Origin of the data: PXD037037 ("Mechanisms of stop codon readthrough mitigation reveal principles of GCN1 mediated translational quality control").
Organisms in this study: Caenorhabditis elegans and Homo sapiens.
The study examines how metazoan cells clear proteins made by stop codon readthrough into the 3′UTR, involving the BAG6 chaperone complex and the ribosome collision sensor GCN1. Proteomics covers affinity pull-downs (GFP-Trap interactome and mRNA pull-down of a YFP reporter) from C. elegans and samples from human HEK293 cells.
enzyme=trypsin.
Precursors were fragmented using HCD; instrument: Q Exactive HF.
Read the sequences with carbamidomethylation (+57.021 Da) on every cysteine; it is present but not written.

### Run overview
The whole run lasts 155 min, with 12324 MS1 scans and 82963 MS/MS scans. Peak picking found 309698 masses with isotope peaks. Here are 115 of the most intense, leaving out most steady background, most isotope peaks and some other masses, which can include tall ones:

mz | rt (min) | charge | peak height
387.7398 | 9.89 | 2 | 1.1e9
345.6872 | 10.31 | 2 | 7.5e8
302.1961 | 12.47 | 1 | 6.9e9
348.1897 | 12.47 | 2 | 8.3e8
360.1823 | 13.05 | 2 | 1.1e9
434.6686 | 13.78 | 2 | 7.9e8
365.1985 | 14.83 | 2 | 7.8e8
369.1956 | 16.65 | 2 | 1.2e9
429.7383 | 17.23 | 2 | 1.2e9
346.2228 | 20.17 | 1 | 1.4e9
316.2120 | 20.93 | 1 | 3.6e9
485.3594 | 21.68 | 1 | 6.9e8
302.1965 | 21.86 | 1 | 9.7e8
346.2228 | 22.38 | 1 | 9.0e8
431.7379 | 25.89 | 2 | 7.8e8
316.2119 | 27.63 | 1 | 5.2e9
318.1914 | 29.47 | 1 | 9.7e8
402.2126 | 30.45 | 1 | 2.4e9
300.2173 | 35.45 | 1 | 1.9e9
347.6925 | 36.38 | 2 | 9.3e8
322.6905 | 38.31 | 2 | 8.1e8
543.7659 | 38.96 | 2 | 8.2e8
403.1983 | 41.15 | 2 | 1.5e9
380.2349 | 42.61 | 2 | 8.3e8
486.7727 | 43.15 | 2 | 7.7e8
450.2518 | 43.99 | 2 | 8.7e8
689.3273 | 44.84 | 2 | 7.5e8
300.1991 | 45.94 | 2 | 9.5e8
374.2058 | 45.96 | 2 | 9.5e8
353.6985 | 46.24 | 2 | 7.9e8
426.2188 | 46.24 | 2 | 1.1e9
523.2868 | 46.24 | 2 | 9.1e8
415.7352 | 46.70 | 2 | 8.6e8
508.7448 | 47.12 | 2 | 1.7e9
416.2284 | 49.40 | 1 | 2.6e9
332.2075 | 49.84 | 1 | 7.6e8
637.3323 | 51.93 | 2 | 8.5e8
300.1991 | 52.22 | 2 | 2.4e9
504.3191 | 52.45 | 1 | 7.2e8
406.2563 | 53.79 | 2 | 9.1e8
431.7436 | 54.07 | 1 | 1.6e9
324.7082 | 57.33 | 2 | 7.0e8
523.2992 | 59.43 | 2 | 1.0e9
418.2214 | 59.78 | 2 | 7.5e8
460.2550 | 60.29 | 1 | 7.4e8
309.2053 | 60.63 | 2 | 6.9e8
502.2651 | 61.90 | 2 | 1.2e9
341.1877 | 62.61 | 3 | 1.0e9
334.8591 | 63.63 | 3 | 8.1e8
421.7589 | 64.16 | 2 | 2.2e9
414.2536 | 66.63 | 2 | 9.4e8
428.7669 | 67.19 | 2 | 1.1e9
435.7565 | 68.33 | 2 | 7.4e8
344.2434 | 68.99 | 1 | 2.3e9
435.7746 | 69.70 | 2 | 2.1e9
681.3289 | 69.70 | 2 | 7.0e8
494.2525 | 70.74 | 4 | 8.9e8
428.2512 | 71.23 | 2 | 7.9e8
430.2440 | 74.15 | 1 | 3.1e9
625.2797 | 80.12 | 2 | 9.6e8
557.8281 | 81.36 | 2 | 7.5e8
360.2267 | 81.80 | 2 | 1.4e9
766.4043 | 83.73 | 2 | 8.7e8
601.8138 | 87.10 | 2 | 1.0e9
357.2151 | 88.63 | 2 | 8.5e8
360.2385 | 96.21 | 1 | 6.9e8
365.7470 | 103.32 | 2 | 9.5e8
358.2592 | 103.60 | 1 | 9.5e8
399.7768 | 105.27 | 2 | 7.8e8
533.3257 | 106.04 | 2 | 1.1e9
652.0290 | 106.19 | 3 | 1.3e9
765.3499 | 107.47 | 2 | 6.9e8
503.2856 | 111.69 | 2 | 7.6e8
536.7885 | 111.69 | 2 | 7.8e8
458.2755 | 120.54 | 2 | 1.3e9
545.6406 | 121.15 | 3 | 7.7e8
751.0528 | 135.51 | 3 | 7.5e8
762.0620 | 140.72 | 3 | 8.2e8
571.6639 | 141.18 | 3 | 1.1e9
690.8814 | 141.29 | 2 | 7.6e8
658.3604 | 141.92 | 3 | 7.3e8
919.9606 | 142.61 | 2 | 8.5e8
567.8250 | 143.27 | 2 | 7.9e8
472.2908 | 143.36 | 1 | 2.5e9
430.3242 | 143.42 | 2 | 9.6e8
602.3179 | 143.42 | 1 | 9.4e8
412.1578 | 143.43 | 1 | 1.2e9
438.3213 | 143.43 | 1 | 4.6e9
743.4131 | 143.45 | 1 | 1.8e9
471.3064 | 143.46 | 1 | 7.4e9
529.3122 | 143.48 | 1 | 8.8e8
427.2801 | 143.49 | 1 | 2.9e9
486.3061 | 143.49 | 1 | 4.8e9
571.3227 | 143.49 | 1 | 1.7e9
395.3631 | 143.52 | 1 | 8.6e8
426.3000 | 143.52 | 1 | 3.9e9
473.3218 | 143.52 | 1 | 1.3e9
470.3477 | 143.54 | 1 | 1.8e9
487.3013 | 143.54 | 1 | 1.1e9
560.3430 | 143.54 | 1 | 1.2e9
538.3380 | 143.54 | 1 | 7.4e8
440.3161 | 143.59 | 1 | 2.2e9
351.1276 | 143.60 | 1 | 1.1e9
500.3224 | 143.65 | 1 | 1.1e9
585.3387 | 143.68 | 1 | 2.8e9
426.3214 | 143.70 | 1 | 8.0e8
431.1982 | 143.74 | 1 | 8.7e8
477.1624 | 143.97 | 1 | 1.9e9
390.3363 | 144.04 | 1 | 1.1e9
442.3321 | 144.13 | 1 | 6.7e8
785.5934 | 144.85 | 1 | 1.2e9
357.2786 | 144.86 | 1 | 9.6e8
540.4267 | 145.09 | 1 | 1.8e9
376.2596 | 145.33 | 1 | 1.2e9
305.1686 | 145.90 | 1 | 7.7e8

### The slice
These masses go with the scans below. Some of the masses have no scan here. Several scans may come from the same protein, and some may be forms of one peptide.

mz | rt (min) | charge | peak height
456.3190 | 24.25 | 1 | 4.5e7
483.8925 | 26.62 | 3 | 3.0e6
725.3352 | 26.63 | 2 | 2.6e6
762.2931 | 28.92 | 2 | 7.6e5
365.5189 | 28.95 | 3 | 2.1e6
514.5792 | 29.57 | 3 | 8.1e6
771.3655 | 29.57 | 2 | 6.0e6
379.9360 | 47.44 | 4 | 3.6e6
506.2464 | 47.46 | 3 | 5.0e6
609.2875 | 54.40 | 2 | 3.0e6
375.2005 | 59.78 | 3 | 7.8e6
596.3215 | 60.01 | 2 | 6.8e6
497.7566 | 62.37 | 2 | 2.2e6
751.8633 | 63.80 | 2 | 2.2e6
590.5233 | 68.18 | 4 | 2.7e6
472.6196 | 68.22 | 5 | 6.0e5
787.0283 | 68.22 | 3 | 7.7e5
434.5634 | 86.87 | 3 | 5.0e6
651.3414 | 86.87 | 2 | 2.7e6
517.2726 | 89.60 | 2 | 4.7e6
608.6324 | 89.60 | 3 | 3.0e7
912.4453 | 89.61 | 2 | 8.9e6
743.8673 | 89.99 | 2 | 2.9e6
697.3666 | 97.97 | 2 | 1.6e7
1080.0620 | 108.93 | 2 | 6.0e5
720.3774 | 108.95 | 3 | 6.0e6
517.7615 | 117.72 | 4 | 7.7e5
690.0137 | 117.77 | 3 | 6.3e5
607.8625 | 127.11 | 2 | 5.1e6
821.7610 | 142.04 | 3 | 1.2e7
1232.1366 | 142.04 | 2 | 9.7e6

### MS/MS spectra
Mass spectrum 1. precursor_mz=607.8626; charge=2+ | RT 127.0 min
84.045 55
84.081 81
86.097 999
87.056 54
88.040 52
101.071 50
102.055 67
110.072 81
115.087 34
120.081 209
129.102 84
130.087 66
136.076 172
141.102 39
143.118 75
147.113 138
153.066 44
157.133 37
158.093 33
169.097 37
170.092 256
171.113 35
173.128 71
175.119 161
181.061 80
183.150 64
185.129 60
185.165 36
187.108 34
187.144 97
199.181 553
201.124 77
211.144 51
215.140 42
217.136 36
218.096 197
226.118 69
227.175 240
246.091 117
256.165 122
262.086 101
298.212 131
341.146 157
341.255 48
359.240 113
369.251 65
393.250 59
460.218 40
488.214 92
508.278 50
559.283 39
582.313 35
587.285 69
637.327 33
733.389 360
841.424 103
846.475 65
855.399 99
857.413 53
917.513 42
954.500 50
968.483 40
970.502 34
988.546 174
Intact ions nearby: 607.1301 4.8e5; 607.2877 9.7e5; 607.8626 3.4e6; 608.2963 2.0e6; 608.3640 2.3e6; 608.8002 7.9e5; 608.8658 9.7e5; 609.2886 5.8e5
Assignments: 147.113 is y1; 393.250 is y3; 508.278 is y4; 733.389 is y6; 846.475 is y7; 917.513 is y8; 988.546 is y9; 227.175 is b2; 298.212 is b3; 369.251 is b4; 129.102 is y1-H2O; 130.087 is y1-NH3; 199.181 is a2; 341.255 is a4; 157.133 is internal-IA-CO; 183.150 is internal-LP-CO; 185.129 is internal-IA; 211.144 is internal-LP; 226.118 is internal-PQ; 256.165 is internal-IAA; 341.146 is internal-PQD; 488.214 is internal-PQDF; 587.285 is internal-PQDFV; 84.045 is Q-NH3 immonium; 84.081 is K-NH3 immonium; 86.097 is L/I immonium; 88.040 is D immonium; 101.071 is Q immonium; 120.081 is F immonium
Ranked matches:
1. IIAALPQDFVK 0.99
Probable second peptide in the scan: NM(+15.99)IGFYDLAR (2+, m/z 608.30): 175.119 is y1; 262.086 is b2; 359.240 is y3; 637.327 is y5; 841.424 is y7; 954.500 is y8

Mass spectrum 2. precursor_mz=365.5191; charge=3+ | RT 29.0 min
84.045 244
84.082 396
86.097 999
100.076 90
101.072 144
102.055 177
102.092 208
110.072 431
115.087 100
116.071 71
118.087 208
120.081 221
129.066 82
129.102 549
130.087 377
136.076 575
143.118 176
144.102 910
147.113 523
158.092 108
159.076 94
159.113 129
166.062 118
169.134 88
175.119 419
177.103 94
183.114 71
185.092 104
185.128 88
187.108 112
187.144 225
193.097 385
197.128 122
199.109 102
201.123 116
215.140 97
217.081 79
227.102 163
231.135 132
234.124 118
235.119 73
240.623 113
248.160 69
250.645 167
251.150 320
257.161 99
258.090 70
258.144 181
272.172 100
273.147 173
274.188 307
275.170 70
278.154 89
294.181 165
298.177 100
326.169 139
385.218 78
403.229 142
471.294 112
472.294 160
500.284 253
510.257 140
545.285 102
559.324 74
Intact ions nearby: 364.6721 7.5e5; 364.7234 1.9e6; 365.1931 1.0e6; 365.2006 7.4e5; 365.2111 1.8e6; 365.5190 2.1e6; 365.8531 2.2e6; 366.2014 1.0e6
Assignments: 175.119 is y1; 274.188 is y2; 403.229 is y3; 500.284 is y4; 250.645 is y4++; 251.150 is b2; 158.092 is y1-NH3; 257.161 is y2-NH3; 385.218 is y3-H2O; 326.169 is internal-PEV; 84.045 is E-H2O immonium; 86.097 is L/I immonium; 102.055 is E immonium; 110.072 is H immonium
Ranked matches:
1. IHPCSPEVR 0.99

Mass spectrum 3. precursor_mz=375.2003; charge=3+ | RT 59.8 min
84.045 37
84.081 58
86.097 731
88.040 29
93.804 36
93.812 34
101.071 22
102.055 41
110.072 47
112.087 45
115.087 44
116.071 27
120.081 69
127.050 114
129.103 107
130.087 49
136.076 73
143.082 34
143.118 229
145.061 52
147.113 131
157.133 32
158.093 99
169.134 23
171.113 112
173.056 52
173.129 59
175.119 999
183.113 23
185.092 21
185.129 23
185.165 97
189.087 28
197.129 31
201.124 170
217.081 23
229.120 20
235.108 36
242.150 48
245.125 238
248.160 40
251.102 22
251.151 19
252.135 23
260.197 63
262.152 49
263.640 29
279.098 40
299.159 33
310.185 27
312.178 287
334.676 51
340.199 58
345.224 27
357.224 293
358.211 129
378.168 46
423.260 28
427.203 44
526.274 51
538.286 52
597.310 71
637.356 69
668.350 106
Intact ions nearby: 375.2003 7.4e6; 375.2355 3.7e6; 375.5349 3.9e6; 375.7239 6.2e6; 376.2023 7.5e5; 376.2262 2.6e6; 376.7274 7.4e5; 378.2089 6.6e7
Assignments: 175.119 is y1; 312.178 is y2; 427.203 is y3; 526.274 is y4; 263.640 is y4++; 597.310 is y5; 299.159 is y5++; 668.350 is y6; 334.676 is y6++; 173.056 is b2; 158.093 is y1-NH3; 145.061 is a2; 115.087 is internal-AA-CO; 143.082 is internal-AA; 143.118 is internal-LG-CO; 157.133 is internal-IA-CO; 171.113 is internal-LG; 185.129 is internal-IA; 201.124 is internal-DL-CO; 229.120 is internal-DL; 242.150 is internal-GIA; 86.097 is L/I immonium; 88.040 is D immonium; 110.072 is H immonium; 112.087 is R-NH3 immonium
Ranked matches:
1. GDLGIAAVDHR 0.99

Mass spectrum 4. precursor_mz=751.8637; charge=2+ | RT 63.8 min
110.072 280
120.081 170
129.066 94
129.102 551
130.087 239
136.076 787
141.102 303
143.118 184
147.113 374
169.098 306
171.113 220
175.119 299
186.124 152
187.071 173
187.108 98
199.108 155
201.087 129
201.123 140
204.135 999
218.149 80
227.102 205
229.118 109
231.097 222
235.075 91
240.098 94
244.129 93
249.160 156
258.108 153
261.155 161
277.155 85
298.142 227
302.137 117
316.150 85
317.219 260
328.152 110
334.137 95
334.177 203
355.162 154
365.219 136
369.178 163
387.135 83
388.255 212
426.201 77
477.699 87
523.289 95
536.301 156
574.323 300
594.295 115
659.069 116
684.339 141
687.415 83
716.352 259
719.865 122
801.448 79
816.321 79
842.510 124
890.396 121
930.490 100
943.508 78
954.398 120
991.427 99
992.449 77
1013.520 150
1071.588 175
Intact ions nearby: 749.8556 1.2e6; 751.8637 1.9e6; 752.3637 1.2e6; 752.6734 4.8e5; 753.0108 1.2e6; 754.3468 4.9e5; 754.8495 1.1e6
Assignments: 147.113 is y1; 204.135 is y2; 317.219 is y3; 388.255 is y4; 574.323 is y6; 687.415 is y7; 801.448 is y8; 930.490 is y9; 716.352 is y13++; 169.098 is b2; 298.142 is b3; 426.201 is b4; 816.321 is b7; 129.102 is y1-H2O; 130.087 is y1-NH3; 186.124 is y2-H2O; 187.108 is y2-NH3; 594.295 is y11-H2O++; 141.102 is a2; 719.865 is precursor-CH4SO++; 240.098 is internal-GEA-H2O; 258.108 is internal-GEA; 355.162 is internal-PEQ
Ranked matches:
1. APEQM(+15.99)ENIGEAIGK 0.99

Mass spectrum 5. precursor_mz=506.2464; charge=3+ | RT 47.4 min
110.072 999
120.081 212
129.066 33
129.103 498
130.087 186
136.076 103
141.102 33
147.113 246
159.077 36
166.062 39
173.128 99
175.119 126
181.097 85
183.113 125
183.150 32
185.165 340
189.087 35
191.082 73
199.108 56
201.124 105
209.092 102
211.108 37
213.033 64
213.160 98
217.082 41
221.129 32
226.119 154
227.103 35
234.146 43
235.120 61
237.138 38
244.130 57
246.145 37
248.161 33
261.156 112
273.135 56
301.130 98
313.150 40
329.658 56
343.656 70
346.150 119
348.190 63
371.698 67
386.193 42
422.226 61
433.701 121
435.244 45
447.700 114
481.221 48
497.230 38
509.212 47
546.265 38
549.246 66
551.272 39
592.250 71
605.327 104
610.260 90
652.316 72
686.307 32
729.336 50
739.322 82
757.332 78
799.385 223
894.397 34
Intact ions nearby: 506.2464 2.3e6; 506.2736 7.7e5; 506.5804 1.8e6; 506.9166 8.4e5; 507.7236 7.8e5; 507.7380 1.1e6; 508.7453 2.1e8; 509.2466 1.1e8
Assignments: 147.113 is y1; 261.156 is y2; 348.190 is y3; 605.327 is y6; 371.698 is y7++; 227.103 is b2; 129.103 is y1-H2O; 130.087 is y1-NH3; 244.130 is y2-NH3; 209.092 is b2-H2O; 346.150 is b3-H2O; 509.212 is b4-H2O; 610.260 is b5-H2O; 757.332 is b6-H2O; 894.397 is b7-H2O; 447.700 is b7-H2O++; 497.230 is b8-H2O++; 199.108 is a2; 159.077 is internal-GT; 189.087 is internal-TS; 235.120 is internal-PH; 273.135 is internal-HY-CO; 301.130 is internal-HY; 549.246 is internal-HYTF; 110.072 is H immonium; 120.081 is F immonium; 136.076 is Y immonium
Ranked matches:
1. EPHYTFHVGTSNK 0.99
Probable second peptide in the scan: VIFTESSTK (2+, m/z 506.27): 213.160 is b2; 248.161 is y2; 422.226 is y4; 551.272 is y5; 652.316 is y6; 799.385 is y7

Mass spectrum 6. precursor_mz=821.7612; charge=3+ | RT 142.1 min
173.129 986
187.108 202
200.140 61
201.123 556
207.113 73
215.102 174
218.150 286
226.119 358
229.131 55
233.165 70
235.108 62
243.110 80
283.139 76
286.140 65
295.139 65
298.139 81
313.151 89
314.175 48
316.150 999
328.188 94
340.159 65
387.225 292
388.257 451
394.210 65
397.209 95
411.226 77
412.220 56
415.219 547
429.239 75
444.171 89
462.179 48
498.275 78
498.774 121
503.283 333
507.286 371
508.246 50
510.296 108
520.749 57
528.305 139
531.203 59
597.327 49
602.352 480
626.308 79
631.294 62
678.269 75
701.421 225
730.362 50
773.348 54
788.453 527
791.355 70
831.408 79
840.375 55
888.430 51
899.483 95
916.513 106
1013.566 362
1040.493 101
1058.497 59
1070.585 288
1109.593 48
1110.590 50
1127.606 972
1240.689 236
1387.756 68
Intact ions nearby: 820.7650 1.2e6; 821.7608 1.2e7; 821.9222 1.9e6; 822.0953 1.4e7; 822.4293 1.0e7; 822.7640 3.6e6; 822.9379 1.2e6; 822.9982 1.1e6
Assignments: 218.150 is y2; 388.257 is y4; 503.283 is y5; 602.352 is y6; 701.421 is y7; 788.453 is y8; 916.513 is y9; 1013.566 is y10; 507.286 is y10++; 1070.585 is y11; 1127.606 is y12; 1240.689 is y13; 1387.756 is y14; 201.123 is b2; 316.150 is b3; 415.219 is b4; 528.305 is b5; 730.362 is b7; 831.408 is b8; 888.430 is b9; 200.140 is y2-H2O; 899.483 is y9-NH3; 498.275 is y10-H2O++; 498.774 is y10-NH3++; 1109.593 is y12-H2O; 1110.590 is y12-NH3; 298.139 is b3-H2O; 397.209 is b4-H2O; 510.296 is b5-H2O; 597.327 is b6-H2O; 1058.497 is b11-H2O; 173.129 is a2; 387.225 is a4; 187.108 is internal-SV; 207.113 is internal-SF-CO; 215.102 is internal-VD; 226.119 is internal-PQ; 235.108 is internal-SF; 283.139 is internal-GPQ; 286.140 is internal-DGL; 295.139 is internal-PQS-H2O; 313.151 is internal-PQS; 328.188 is internal-DVI; 340.159 is internal-GGPQ; 412.220 is internal-PQSV
Ranked matches:
1. TVDVISDTGTSFLGGPQSVVDGLAK 0.99

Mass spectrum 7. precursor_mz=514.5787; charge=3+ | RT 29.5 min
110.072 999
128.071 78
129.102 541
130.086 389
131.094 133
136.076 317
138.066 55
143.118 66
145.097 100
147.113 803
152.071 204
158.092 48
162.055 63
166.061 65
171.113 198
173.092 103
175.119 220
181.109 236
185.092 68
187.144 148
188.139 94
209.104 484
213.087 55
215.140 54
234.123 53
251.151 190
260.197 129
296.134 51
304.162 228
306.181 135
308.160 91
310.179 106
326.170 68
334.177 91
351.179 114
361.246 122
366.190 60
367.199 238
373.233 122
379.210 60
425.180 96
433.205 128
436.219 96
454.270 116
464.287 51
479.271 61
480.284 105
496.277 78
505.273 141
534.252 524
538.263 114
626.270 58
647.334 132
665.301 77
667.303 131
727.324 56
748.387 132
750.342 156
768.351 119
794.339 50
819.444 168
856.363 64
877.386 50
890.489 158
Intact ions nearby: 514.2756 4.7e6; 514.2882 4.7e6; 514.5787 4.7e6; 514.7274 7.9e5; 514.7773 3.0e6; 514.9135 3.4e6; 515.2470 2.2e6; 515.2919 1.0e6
Assignments: 175.119 is y1; 304.162 is y2; 433.205 is y3; 534.252 is y4; 647.334 is y5; 748.387 is y6; 251.151 is b2; 379.210 is b3; 665.301 is b6; 794.339 is b7; 158.092 is y1-NH3; 296.134 is b5-NH3++; 877.386 is b8-H2O; 110.072 is H immonium
Ranked matches:
1. LHQDNGETITEER 0.99

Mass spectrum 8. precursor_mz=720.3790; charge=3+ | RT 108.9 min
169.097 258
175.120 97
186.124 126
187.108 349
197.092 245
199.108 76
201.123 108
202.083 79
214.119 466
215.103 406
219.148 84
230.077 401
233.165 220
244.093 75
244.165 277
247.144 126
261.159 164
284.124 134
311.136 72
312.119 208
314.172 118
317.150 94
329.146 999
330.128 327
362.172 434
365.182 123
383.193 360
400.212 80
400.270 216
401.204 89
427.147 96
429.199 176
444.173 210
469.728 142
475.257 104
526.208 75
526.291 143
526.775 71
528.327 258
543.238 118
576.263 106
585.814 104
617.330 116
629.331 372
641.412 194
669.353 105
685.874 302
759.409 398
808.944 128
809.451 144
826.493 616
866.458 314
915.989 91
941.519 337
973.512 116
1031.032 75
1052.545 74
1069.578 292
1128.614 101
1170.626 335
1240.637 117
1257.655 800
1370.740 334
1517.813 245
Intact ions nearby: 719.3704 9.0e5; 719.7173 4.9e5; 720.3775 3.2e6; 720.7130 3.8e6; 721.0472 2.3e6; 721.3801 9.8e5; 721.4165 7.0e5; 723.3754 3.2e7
Assignments: 244.165 is y2; 400.270 is y3; 528.327 is y4; 641.412 is y5; 826.493 is y7; 941.519 is y8; 1069.578 is y9; 1170.626 is y10; 585.814 is y10++; 1257.655 is y11; 629.331 is y11++; 1370.740 is y12; 685.874 is y12++; 1517.813 is y13; 759.409 is y13++; 808.944 is y14++; 866.458 is y15++; 915.989 is y16++; 973.512 is y17++; 214.119 is b2; 329.146 is b3; 543.238 is b5; 1052.545 is y9-NH3; 526.291 is y9-H2O++; 526.775 is y9-NH3++; 1240.637 is y11-NH3; 197.092 is b2-NH3; 311.136 is b3-H2O; 312.119 is b3-NH3; 186.124 is a2; 187.108 is internal-DV-CO; 201.123 is internal-LS; 202.083 is internal-ND-CO; 215.103 is internal-DV; 219.148 is internal-VF-CO; 230.077 is internal-ND; 233.165 is internal-FL-CO; 244.093 is internal-QD; 247.144 is internal-VF; 261.159 is internal-FL; 314.172 is internal-VDV; 330.128 is internal-DVD; 362.172 is internal-DVF; 429.199 is internal-DVDV; 444.173 is internal-NDVD; 475.257 is internal-DVFL; 809.451 is y14++ 13C
Ranked matches:
1. VNDVDVFLSTQDGQIQRPK 0.99

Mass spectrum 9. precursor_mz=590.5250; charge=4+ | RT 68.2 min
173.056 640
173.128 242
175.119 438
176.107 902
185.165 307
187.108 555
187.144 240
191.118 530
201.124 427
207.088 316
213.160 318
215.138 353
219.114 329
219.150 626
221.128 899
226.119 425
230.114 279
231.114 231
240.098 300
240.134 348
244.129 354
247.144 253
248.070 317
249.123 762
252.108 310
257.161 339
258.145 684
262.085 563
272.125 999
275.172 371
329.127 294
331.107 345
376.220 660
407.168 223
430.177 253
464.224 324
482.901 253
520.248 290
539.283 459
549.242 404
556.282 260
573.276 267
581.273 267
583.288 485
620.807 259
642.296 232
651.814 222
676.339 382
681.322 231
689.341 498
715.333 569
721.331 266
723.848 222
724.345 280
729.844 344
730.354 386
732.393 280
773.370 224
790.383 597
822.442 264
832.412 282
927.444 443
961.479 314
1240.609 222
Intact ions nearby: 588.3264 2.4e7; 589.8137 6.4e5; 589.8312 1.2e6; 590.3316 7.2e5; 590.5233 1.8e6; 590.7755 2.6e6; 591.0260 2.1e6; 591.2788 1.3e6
Assignments: 275.172 is y2; 376.220 is y3; 539.283 is y4; 676.339 is y5; 226.119 is y5+++; 790.383 is y6; 927.444 is y7; 464.224 is y7++; 556.282 is y9++; 1240.609 is y10; 620.807 is y10++; 689.341 is y11++; 257.161 is y2-H2O; 258.145 is y2-NH3
Ranked matches:
1. GNVFSCSVMHEALHNHYTQK 0.90

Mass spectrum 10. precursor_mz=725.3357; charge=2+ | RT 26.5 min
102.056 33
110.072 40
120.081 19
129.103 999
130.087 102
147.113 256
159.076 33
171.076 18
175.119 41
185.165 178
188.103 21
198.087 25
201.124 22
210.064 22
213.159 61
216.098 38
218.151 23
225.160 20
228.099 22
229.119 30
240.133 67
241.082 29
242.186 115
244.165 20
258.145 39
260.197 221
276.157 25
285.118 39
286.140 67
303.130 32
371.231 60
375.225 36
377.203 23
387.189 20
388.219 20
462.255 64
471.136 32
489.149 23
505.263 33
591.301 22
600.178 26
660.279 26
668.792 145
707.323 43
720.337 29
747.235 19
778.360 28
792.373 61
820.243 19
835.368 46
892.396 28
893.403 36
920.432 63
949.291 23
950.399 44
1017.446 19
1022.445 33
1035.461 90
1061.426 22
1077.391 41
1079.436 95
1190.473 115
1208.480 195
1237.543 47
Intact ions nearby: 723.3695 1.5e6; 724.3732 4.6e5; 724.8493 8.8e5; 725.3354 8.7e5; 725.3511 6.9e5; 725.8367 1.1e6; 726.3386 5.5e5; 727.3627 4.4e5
Assignments: 147.113 is y1; 260.197 is y2; 375.225 is y3; 462.255 is y4; 591.301 is y5; 720.337 is y6; 835.368 is y7; 950.399 is y8; 1079.436 is y9; 1208.480 is y10; 668.792 is y11++; 242.186 is b2; 371.231 is b3; 1190.473 is b10; 129.103 is y1-H2O; 130.087 is y1-NH3; 1061.426 is y9-H2O; 660.279 is y11-NH3++; 225.160 is b2-NH3; 387.189 is internal-KEE; 489.149 is internal-EEDD; 102.056 is E immonium
Ranked matches:
1. IKEEDDEESDIK 0.99
Probable second peptide in the scan: LVNTENASENTEK (2+, m/z 724.85): 213.159 is b2; 276.157 is y2; 377.203 is y3; 707.323 is y6; 778.360 is y7; 892.396 is y8

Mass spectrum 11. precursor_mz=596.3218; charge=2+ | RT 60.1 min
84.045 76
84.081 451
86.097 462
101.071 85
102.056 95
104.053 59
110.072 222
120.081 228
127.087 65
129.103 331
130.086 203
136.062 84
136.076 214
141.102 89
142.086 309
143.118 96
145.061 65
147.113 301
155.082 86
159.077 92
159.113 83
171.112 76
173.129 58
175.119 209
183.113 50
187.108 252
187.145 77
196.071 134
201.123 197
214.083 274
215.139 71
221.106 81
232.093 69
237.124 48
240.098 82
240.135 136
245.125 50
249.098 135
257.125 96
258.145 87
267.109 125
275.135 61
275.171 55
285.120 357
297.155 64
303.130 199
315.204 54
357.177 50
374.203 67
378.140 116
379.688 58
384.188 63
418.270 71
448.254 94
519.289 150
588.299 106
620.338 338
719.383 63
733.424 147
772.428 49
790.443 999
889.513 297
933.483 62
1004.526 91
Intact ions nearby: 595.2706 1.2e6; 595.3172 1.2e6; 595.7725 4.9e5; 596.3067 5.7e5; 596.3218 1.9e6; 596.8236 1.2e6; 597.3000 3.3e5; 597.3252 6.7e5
Assignments: 175.119 is y1; 448.254 is y4; 519.289 is y5; 620.338 is y6; 733.424 is y7; 790.443 is y8; 889.513 is y9; 145.061 is b2; 232.093 is b3; 303.130 is b4; 245.125 is y2-NH3; 772.428 is y8-H2O; 214.083 is b3-H2O; 285.120 is b4-H2O; 384.188 is b5-H2O; 275.135 is a4; 240.135 is internal-SAV-H2O; 258.145 is internal-SAV; 86.097 is L/I immonium
Ranked matches:
1. GSSAVGLTASVSR 0.99

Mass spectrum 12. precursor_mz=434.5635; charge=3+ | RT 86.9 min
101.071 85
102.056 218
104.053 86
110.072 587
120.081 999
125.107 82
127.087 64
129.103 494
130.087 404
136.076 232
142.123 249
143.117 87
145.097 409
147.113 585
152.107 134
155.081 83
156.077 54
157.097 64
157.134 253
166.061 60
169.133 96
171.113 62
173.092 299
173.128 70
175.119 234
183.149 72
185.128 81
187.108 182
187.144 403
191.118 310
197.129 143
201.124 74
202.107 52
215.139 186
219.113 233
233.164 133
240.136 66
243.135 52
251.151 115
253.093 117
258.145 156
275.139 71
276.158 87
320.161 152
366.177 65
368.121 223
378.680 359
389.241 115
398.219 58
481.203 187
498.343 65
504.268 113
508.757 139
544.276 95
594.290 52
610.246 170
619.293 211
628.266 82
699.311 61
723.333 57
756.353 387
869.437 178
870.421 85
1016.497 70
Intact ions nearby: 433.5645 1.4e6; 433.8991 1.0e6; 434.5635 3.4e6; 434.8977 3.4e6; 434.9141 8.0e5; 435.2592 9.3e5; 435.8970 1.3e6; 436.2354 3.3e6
Assignments: 147.113 is y1; 276.158 is y2; 389.241 is y3; 504.268 is y4; 619.293 is y5; 756.353 is y6; 378.680 is y6++; 869.437 is y7; 1016.497 is y8; 508.757 is y8++; 544.276 is y9++; 215.139 is b2; 129.103 is y1-H2O; 130.087 is y1-NH3; 258.145 is y2-H2O; 197.129 is b2-H2O; 187.144 is a2; 145.097 is internal-TA-CO; 155.081 is internal-TA-H2O; 173.092 is internal-TA; 191.118 is internal-AF-CO; 219.113 is internal-AF; 243.135 is internal-LE; 251.151 is internal-LH; 253.093 is internal-HD; 320.161 is internal-TAF; 366.177 is internal-LHD; 368.121 is internal-HDD; 398.219 is internal-FLH; 481.203 is internal-LHDD; 102.056 is E immonium; 110.072 is H immonium; 120.081 is F immonium
Ranked matches:
1. LTAFLHDDLEK 0.99

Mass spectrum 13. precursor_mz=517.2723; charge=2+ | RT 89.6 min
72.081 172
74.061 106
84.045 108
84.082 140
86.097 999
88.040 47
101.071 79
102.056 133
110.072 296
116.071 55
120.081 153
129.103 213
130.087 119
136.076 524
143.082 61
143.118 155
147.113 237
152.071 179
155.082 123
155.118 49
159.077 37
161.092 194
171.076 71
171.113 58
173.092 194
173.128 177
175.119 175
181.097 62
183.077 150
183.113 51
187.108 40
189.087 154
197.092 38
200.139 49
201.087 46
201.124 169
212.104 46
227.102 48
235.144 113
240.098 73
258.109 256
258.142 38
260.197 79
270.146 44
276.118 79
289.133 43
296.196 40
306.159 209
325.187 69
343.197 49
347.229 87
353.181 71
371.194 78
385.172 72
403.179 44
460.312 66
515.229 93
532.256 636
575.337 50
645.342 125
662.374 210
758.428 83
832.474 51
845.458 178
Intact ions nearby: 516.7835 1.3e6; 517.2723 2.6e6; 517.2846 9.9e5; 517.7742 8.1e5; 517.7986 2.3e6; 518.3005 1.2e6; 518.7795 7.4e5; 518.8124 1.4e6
Assignments: 175.119 is y1; 306.159 is y2; 532.256 is y4; 645.342 is y5; 758.428 is y6; 845.458 is y7; 189.087 is b2; 276.118 is b3; 289.133 is y2-NH3; 515.229 is y4-NH3; 171.076 is b2-H2O; 258.109 is b3-H2O; 371.194 is b4-H2O; 74.061 is a1; 161.092 is a2; 173.128 is internal-SL-CO; 183.113 is internal-SL-H2O; 201.124 is internal-SL; 227.102 is internal-PE; 84.045 is E-H2O immonium; 86.097 is L/I immonium; 102.056 is E immonium
Ranked matches:
1. TSSLIPEMR 0.99

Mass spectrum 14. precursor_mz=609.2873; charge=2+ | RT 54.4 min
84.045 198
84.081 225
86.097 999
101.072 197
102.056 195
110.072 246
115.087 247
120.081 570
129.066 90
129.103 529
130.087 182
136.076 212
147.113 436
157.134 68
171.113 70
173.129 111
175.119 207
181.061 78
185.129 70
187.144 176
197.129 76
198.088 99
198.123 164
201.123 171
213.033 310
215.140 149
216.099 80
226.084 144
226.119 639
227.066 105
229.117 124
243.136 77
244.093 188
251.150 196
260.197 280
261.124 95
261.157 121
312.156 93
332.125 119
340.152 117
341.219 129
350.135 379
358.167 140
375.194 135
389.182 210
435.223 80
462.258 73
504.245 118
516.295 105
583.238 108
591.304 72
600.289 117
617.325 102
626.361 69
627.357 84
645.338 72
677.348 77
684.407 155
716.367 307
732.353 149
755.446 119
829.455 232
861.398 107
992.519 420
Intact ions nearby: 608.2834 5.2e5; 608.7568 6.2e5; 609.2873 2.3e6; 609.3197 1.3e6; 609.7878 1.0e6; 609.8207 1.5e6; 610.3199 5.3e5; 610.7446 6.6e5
Assignments: 147.113 is y1; 261.157 is y2; 375.194 is y3; 504.245 is y4; 617.325 is y5; 732.353 is y6; 861.398 is y7; 244.093 is b2; 129.103 is y1-H2O; 130.087 is y1-NH3; 226.084 is b2-H2O; 227.066 is b2-NH3; 340.152 is b3-NH3; 583.238 is b5-H2O; 101.072 is a1; 216.099 is a2; 600.289 is precursor-H2O++; 84.045 is E-H2O immonium; 84.081 is K-NH3 immonium; 86.097 is L/I immonium; 102.056 is E immonium
Ranked matches:
1. QDLEDLENNK 0.99

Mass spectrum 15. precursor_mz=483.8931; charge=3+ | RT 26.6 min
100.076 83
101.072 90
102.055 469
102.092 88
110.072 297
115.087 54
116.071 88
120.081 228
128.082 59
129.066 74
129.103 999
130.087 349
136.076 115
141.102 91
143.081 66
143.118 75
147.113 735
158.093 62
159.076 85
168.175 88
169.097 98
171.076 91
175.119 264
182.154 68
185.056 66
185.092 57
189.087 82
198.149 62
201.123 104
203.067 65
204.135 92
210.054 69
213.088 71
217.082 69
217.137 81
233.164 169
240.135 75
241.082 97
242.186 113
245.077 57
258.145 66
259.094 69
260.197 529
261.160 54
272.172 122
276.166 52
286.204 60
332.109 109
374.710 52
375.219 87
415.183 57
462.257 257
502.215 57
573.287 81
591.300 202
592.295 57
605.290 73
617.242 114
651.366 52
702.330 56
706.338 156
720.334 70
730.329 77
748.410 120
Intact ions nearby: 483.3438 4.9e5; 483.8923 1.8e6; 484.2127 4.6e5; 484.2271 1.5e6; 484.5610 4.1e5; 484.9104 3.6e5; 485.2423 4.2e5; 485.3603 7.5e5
Same neutral mass as scan 10, in a different charge state and at about the same time. Recurring here: scan 10's b2, y1, y2, y3, y4, y5 and y6.
Assignments: 147.113 is y1; 260.197 is y2; 375.219 is y3; 462.257 is y4; 591.300 is y5; 720.334 is y6; 242.186 is b2; 730.329 is b6; 129.103 is y1-H2O; 130.087 is y1-NH3; 573.287 is y5-H2O; 702.330 is y6-H2O; 332.109 is internal-ESD; 502.215 is internal-KEED; 102.055 is E immonium
Ranked matches:
1. IKEEDDEESDIK 0.99

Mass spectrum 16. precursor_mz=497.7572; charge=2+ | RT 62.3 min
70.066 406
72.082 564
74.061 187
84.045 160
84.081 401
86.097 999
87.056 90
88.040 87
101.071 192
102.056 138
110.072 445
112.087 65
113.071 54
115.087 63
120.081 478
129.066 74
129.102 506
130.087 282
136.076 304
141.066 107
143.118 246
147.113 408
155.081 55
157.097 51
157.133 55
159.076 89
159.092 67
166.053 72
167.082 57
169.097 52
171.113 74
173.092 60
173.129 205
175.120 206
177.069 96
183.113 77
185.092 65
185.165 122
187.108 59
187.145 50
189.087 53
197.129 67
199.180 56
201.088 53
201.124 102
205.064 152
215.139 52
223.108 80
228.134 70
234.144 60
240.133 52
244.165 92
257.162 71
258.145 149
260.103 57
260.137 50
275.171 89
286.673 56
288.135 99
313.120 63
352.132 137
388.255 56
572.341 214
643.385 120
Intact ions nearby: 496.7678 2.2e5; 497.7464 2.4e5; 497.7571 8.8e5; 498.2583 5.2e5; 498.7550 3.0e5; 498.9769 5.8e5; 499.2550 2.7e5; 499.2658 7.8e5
Assignments: 147.113 is y1; 275.171 is y2; 388.255 is y3; 572.341 is y5; 286.673 is y5++; 205.064 is b2; 352.132 is b3; 129.102 is y1-H2O; 130.087 is y1-NH3; 257.162 is y2-H2O; 258.145 is y2-NH3; 141.066 is b2-CH4SO; 288.135 is b3-CH4SO; 177.069 is a2; 70.066 is P immonium; 84.045 is Q-NH3 immonium; 84.081 is K-NH3 immonium; 86.097 is L/I immonium; 101.071 is Q immonium; 120.081 is F immonium
Ranked matches:
1. M(+15.99)GFAPSLQK 0.99

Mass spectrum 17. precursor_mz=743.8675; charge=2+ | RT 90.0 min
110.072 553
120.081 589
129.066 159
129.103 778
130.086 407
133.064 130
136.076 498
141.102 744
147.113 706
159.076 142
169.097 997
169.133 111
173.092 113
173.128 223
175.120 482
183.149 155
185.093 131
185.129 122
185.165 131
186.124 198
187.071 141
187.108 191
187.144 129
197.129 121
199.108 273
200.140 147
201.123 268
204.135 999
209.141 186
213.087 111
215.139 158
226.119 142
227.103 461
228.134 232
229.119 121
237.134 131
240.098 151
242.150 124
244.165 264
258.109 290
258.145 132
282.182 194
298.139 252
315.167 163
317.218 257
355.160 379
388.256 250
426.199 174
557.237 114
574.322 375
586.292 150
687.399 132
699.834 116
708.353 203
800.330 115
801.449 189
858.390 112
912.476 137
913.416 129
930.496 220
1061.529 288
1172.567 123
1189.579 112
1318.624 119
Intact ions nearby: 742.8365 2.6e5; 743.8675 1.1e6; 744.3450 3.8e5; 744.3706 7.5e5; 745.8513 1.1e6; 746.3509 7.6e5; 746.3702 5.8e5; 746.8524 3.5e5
Relative to scan 4, the neutral mass is about 15.99 Da lighter. Recurring here: scan 4's y1, y2, y3, y4, y6, y7, y8 and y9. Shifted by that mass, divided by the ion's charge: that scan's b7 to 800.330, y13++ to 708.353.
Assignments: 147.113 is y1; 204.135 is y2; 317.218 is y3; 388.256 is y4; 574.322 is y6; 687.399 is y7; 801.449 is y8; 930.496 is y9; 1061.529 is y10; 1189.579 is y11; 1318.624 is y12; 708.353 is y13++; 169.097 is b2; 298.139 is b3; 426.199 is b4; 557.237 is b5; 800.330 is b7; 913.416 is b8; 129.103 is y1-H2O; 130.086 is y1-NH3; 186.124 is y2-H2O; 187.108 is y2-NH3; 912.476 is y9-H2O; 1172.567 is y11-NH3; 586.292 is y11-H2O++; 699.834 is y13-NH3++; 141.102 is a2; 159.076 is internal-GE-CO; 185.129 is internal-AI; 187.071 is internal-GE; 199.108 is internal-PE-CO; 200.140 is internal-NI-CO; 227.103 is internal-PE; 228.134 is internal-NI; 240.098 is internal-EQ-H2O; 242.150 is internal-AIG; 258.109 is internal-EQ; 355.160 is internal-PEQ
Ranked matches:
1. APEQMENIGEAIGK 0.99

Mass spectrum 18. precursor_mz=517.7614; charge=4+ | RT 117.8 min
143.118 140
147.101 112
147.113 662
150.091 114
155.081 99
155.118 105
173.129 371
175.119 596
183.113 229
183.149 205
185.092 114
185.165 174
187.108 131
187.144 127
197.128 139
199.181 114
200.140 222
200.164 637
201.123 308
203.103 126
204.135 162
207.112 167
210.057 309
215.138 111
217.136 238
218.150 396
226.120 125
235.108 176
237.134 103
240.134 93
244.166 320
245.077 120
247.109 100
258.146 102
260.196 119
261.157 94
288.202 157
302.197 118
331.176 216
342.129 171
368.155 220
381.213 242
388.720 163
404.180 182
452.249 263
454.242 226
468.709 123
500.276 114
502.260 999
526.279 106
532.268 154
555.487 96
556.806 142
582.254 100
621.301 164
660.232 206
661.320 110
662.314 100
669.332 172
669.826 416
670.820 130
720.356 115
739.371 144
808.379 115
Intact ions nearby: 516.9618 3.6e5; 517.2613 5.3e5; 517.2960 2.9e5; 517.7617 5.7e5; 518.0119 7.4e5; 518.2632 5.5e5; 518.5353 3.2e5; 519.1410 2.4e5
Assignments: 147.113 is y1; 218.150 is y2; 381.213 is y3; 452.249 is y4; 500.276 is y8++; 556.806 is y9++; 368.155 is b3; 582.254 is b5; 670.820 is b11++; 200.140 is y2-H2O; 201.123 is y2-NH3; 662.314 is b11-NH3++; 203.103 is a2
Ranked matches:
1. TEHVDM(+15.99)NLLRDYIAYAK 0.99

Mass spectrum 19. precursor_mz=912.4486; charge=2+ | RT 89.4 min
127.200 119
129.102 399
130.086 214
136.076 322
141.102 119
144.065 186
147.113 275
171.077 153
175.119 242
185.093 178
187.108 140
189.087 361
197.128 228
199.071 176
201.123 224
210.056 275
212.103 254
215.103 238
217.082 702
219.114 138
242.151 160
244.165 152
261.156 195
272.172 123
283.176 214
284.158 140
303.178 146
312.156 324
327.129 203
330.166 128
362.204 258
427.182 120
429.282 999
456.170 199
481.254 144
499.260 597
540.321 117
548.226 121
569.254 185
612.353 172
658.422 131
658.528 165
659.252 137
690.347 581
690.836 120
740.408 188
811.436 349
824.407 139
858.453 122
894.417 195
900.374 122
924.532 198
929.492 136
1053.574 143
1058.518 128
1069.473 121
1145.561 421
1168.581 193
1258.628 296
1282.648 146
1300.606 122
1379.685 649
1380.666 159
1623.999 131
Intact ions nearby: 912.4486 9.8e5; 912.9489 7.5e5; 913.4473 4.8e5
Assignments: 147.113 is y1; 261.156 is y2; 362.204 is y3; 499.260 is y4; 612.353 is y5; 740.408 is y6; 811.436 is y7; 924.532 is y8; 1053.574 is y9; 1168.581 is y10; 1282.648 is y11; 1379.685 is y12; 690.347 is y12++; 217.082 is b2; 330.166 is b3; 900.374 is b8; 129.102 is y1-H2O; 130.086 is y1-NH3; 481.254 is y4-H2O; 199.071 is b2-H2O; 312.156 is b3-H2O; 427.182 is b4-H2O; 189.087 is a2; 212.103 is internal-PN; 242.151 is internal-QI; 327.129 is internal-DPN; 456.170 is internal-PNDE; 569.254 is internal-PNDEL
Ranked matches:
1. DTLDPNDELAQIHTNK 0.99

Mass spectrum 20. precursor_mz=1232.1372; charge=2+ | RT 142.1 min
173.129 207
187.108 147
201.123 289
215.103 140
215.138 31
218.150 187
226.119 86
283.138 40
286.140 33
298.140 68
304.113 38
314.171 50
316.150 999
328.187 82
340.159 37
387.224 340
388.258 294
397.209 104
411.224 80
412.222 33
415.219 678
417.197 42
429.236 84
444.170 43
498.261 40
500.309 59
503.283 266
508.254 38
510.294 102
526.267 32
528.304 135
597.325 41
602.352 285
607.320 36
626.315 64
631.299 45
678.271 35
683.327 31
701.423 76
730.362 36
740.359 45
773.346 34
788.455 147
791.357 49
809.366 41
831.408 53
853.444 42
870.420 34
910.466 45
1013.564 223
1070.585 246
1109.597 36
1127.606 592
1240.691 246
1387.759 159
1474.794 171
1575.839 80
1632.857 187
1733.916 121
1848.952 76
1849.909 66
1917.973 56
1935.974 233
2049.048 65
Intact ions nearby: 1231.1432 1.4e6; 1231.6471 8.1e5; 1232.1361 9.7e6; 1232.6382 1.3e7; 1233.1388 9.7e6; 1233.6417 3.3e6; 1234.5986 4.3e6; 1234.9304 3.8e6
Same neutral mass as scan 6, in a different charge state and at about the same time. The peaks in common include scan 6's y6, y7, y8, y10, y11, y12, y13 and y14.
Assignments: 218.150 is y2; 388.258 is y4; 503.283 is y5; 602.352 is y6; 701.423 is y7; 788.455 is y8; 1013.564 is y10; 1070.585 is y11; 1127.606 is y12; 1240.691 is y13; 1387.759 is y14; 1474.794 is y15; 1575.839 is y16; 1632.857 is y17; 1733.916 is y18; 1848.952 is y19; 1935.974 is y20; 2049.048 is y21; 201.123 is b2; 316.150 is b3; 415.219 is b4; 528.304 is b5; 730.362 is b7; 831.408 is b8; 1109.597 is y12-H2O; 1917.973 is y20-H2O; 298.140 is b3-H2O; 397.209 is b4-H2O; 510.294 is b5-H2O; 597.325 is b6-H2O; 870.420 is b9-H2O; 173.129 is a2; 387.224 is a4; 500.309 is a5; 187.108 is internal-SV; 215.103 is internal-VD; 226.119 is internal-PQ; 286.140 is internal-DGL; 304.113 is internal-SDT; 314.171 is internal-VDV; 328.187 is internal-DVI; 412.222 is internal-PQSV; 417.197 is internal-ISDT; 626.315 is internal-PQSVVD
Ranked matches:
1. TVDVISDTGTSFLGGPQSVVDGLAK 0.99

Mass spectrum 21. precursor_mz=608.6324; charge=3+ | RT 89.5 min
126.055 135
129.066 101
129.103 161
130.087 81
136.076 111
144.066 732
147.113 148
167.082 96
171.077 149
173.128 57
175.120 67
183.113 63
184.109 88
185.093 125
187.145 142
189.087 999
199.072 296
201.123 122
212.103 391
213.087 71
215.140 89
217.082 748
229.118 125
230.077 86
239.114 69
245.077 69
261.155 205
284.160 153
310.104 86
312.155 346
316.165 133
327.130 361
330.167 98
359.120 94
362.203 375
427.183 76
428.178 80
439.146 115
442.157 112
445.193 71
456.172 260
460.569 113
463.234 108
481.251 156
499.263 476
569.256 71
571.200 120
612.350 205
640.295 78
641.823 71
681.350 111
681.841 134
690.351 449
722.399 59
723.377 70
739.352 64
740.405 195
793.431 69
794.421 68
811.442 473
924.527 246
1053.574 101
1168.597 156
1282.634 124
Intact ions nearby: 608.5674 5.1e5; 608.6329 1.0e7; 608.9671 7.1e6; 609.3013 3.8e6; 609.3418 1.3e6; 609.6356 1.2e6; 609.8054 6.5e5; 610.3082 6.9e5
Same neutral mass as scan 19, in a different charge state and at about the same time. Shared peaks include scan 19's y5, y6, y7, y8, y9, y10, y11 and y12++.
Assignments: 147.113 is y1; 261.155 is y2; 362.203 is y3; 499.263 is y4; 612.350 is y5; 740.405 is y6; 811.442 is y7; 924.527 is y8; 1053.574 is y9; 1168.597 is y10; 1282.634 is y11; 641.823 is y11++; 690.351 is y12++; 217.082 is b2; 330.167 is b3; 445.193 is b4; 129.103 is y1-H2O; 130.087 is y1-NH3; 481.251 is y4-H2O; 722.399 is y6-H2O; 723.377 is y6-NH3; 793.431 is y7-H2O; 794.421 is y7-NH3; 681.350 is y12-H2O++; 681.841 is y12-NH3++; 739.352 is y13-NH3++; 199.072 is b2-H2O; 312.155 is b3-H2O; 427.183 is b4-H2O; 189.087 is a2; 184.109 is internal-PN-CO; 185.093 is internal-DP-CO; 187.145 is internal-TL-CO; 201.123 is internal-LD-CO; 212.103 is internal-PN; 213.087 is internal-DP; 215.140 is internal-TL; 229.118 is internal-LD; 230.077 is internal-ND; 239.114 is internal-HT; 245.077 is internal-DE; 327.130 is internal-DPN; 359.120 is internal-NDE; 442.157 is internal-DPND; 456.172 is internal-PNDE; 569.256 is internal-PNDEL; 640.295 is internal-PNDELA
Ranked matches:
1. DTLDPNDELAQIHTNK 0.99

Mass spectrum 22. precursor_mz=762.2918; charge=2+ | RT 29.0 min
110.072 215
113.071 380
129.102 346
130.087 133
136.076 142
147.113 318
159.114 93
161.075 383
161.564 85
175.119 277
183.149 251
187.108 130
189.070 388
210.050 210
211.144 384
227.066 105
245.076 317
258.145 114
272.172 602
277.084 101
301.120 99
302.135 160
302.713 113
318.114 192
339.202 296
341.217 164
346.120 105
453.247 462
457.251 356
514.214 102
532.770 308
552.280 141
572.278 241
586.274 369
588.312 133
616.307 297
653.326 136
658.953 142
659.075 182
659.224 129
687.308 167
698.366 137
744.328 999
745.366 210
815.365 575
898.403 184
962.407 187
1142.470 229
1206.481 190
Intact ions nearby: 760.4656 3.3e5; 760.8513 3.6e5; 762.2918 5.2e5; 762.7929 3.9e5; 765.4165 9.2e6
Assignments: 175.119 is y1; 272.172 is y2; 457.251 is y4; 572.278 is y5; 687.308 is y6; 744.328 is y7; 815.365 is y8; 962.407 is y9; 1206.481 is y11; 189.070 is b2; 318.114 is b3; 898.403 is y9-CH4SO; 1142.470 is y11-CH4SO; 161.075 is a2
Ranked matches:
1. GMEDEM(+15.99)AGDDGQPR 0.99

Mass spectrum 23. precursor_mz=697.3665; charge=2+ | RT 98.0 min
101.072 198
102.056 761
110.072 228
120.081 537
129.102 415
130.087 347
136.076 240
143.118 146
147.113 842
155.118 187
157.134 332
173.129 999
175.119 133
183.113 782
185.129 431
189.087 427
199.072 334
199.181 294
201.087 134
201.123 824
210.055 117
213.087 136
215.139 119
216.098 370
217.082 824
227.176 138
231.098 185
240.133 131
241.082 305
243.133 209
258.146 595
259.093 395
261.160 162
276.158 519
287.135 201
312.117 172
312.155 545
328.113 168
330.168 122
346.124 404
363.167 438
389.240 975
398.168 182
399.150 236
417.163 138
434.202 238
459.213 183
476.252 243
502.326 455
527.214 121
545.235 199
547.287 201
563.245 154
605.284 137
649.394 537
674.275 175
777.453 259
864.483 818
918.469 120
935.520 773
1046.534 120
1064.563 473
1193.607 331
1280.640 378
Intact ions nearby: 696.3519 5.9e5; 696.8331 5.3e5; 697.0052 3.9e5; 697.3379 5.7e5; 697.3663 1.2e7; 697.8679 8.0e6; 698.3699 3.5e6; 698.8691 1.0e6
Assignments: 147.113 is y1; 276.158 is y2; 389.240 is y3; 502.326 is y4; 649.394 is y5; 777.453 is y6; 864.483 is y7; 935.520 is y8; 1064.563 is y9; 1193.607 is y10; 1280.640 is y11; 201.123 is b2; 330.168 is b3; 459.213 is b4; 129.102 is y1-H2O; 130.087 is y1-NH3; 258.146 is y2-H2O; 183.113 is b2-H2O; 312.155 is b3-H2O; 173.129 is a2; 189.087 is internal-SE-CO; 199.072 is internal-SE-H2O; 199.181 is internal-II-CO; 201.087 is internal-EA; 215.139 is internal-IE-CO; 216.098 is internal-SQ; 217.082 is internal-SE; 227.176 is internal-II; 231.098 is internal-EE-CO; 241.082 is internal-EE-H2O; 243.133 is internal-IE; 259.093 is internal-EE; 261.160 is internal-FI; 287.135 is internal-ASQ; 328.113 is internal-SEE-H2O; 346.124 is internal-SEE; 363.167 is internal-SQF; 417.163 is internal-SEEA; 434.202 is internal-ASQF; 476.252 is internal-SQFI; 101.072 is Q immonium; 102.056 is E immonium; 120.081 is F immonium
Ranked matches:
1. LSEEASQFIIEK 0.99

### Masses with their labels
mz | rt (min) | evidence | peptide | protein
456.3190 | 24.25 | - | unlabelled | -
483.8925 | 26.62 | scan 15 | IKEEDDEESDIK | ncbp-1
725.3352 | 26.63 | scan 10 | IKEEDDEESDIK | ncbp-1
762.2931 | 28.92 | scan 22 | GMEDEM(+15.99)AGDDGQPR | mcm-4
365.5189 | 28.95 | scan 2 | IHPCSPEVR | ncbp-1
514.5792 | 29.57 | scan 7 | LHQDNGETITEER | mcm-4
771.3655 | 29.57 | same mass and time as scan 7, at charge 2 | LHQDNGETITEER | mcm-4
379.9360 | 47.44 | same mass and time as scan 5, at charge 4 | EPHYTFHVGTSNK | npl-4.1 (or a close relative)
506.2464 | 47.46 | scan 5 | EPHYTFHVGTSNK | npl-4.1 (or a close relative)
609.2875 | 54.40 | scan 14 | QDLEDLENNK | ncbp-1
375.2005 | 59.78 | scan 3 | GDLGIAAVDHR | mcm-4
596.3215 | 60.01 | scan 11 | GSSAVGLTASVSR | mcm-4
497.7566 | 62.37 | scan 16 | M(+15.99)GFAPSLQK | asp-6
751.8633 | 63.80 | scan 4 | APEQM(+15.99)ENIGEAIGK | ncbp-1
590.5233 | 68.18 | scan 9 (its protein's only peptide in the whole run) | GNVFSCSVMHEALHNHYTQK | Immunoglobulin gamma-1 heavy chain (P0DOX5) (or a close relative) (rests on one peptide)
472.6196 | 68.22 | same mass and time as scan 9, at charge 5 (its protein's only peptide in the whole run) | GNVFSCSVMHEALHNHYTQK | Immunoglobulin gamma-1 heavy chain (P0DOX5) (or a close relative) (rests on one peptide)
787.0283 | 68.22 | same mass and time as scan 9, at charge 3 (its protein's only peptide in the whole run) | GNVFSCSVMHEALHNHYTQK | Immunoglobulin gamma-1 heavy chain (P0DOX5) (or a close relative) (rests on one peptide)
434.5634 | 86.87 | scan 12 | LTAFLHDDLEK | ncbp-1
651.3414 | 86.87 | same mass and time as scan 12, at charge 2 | LTAFLHDDLEK | ncbp-1
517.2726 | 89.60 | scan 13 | TSSLIPEMR | mcm-4
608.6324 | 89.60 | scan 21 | DTLDPNDELAQIHTNK | ttr-17
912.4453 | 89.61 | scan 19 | DTLDPNDELAQIHTNK | ttr-17
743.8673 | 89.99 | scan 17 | APEQMENIGEAIGK | ncbp-1
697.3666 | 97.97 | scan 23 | LSEEASQFIIEK | mcm-4
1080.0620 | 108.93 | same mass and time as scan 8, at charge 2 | VNDVDVFLSTQDGQIQRPK | npl-4.1 (or a close relative)
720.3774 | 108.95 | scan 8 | VNDVDVFLSTQDGQIQRPK | npl-4.1 (or a close relative)
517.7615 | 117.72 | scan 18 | TEHVDM(+15.99)NLLRDYIAYAK | mcm-4
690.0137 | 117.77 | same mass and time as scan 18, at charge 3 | TEHVDM(+15.99)NLLRDYIAYAK | mcm-4
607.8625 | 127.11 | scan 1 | IIAALPQDFVK | ncbp-1
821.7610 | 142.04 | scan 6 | TVDVISDTGTSFLGGPQSVVDGLAK | asp-6
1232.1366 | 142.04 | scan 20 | TVDVISDTGTSFLGGPQSVVDGLAK | asp-6

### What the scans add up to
- Scans 1, 2, 4, 10, 12, 14, 15 and 17: 6 peptides of Nuclear cap-binding protein subunit 1 (ncbp-1, O01763). These scans cover residues 53-63, 188-201, 469-488, 665-676 and 689-698 of its 798 residues.
- Scans 3, 7, 11, 13, 18, 22 and 23: 7 peptides of DNA replication licensing factor mcm-4 (mcm-4, Q95XQ8). These scans cover residues 75-85, 91-104, 255-263, 392-404, 496-508, 639-655 and 662-673 of its 823 residues.
- Scans 5 and 8: 2 peptides of Nuclear protein localization protein 4 homolog 1 (npl-4.1, H2KYU6). These scans cover residues 11-29 and 364-376 of its 529 residues. Each could also come from a close relative.
- Scans 6, 16 and 20: 2 peptides of Aspartic protease 6 (asp-6, O01530). These scans cover residues 271-295 and 381-389 of its 389 residues.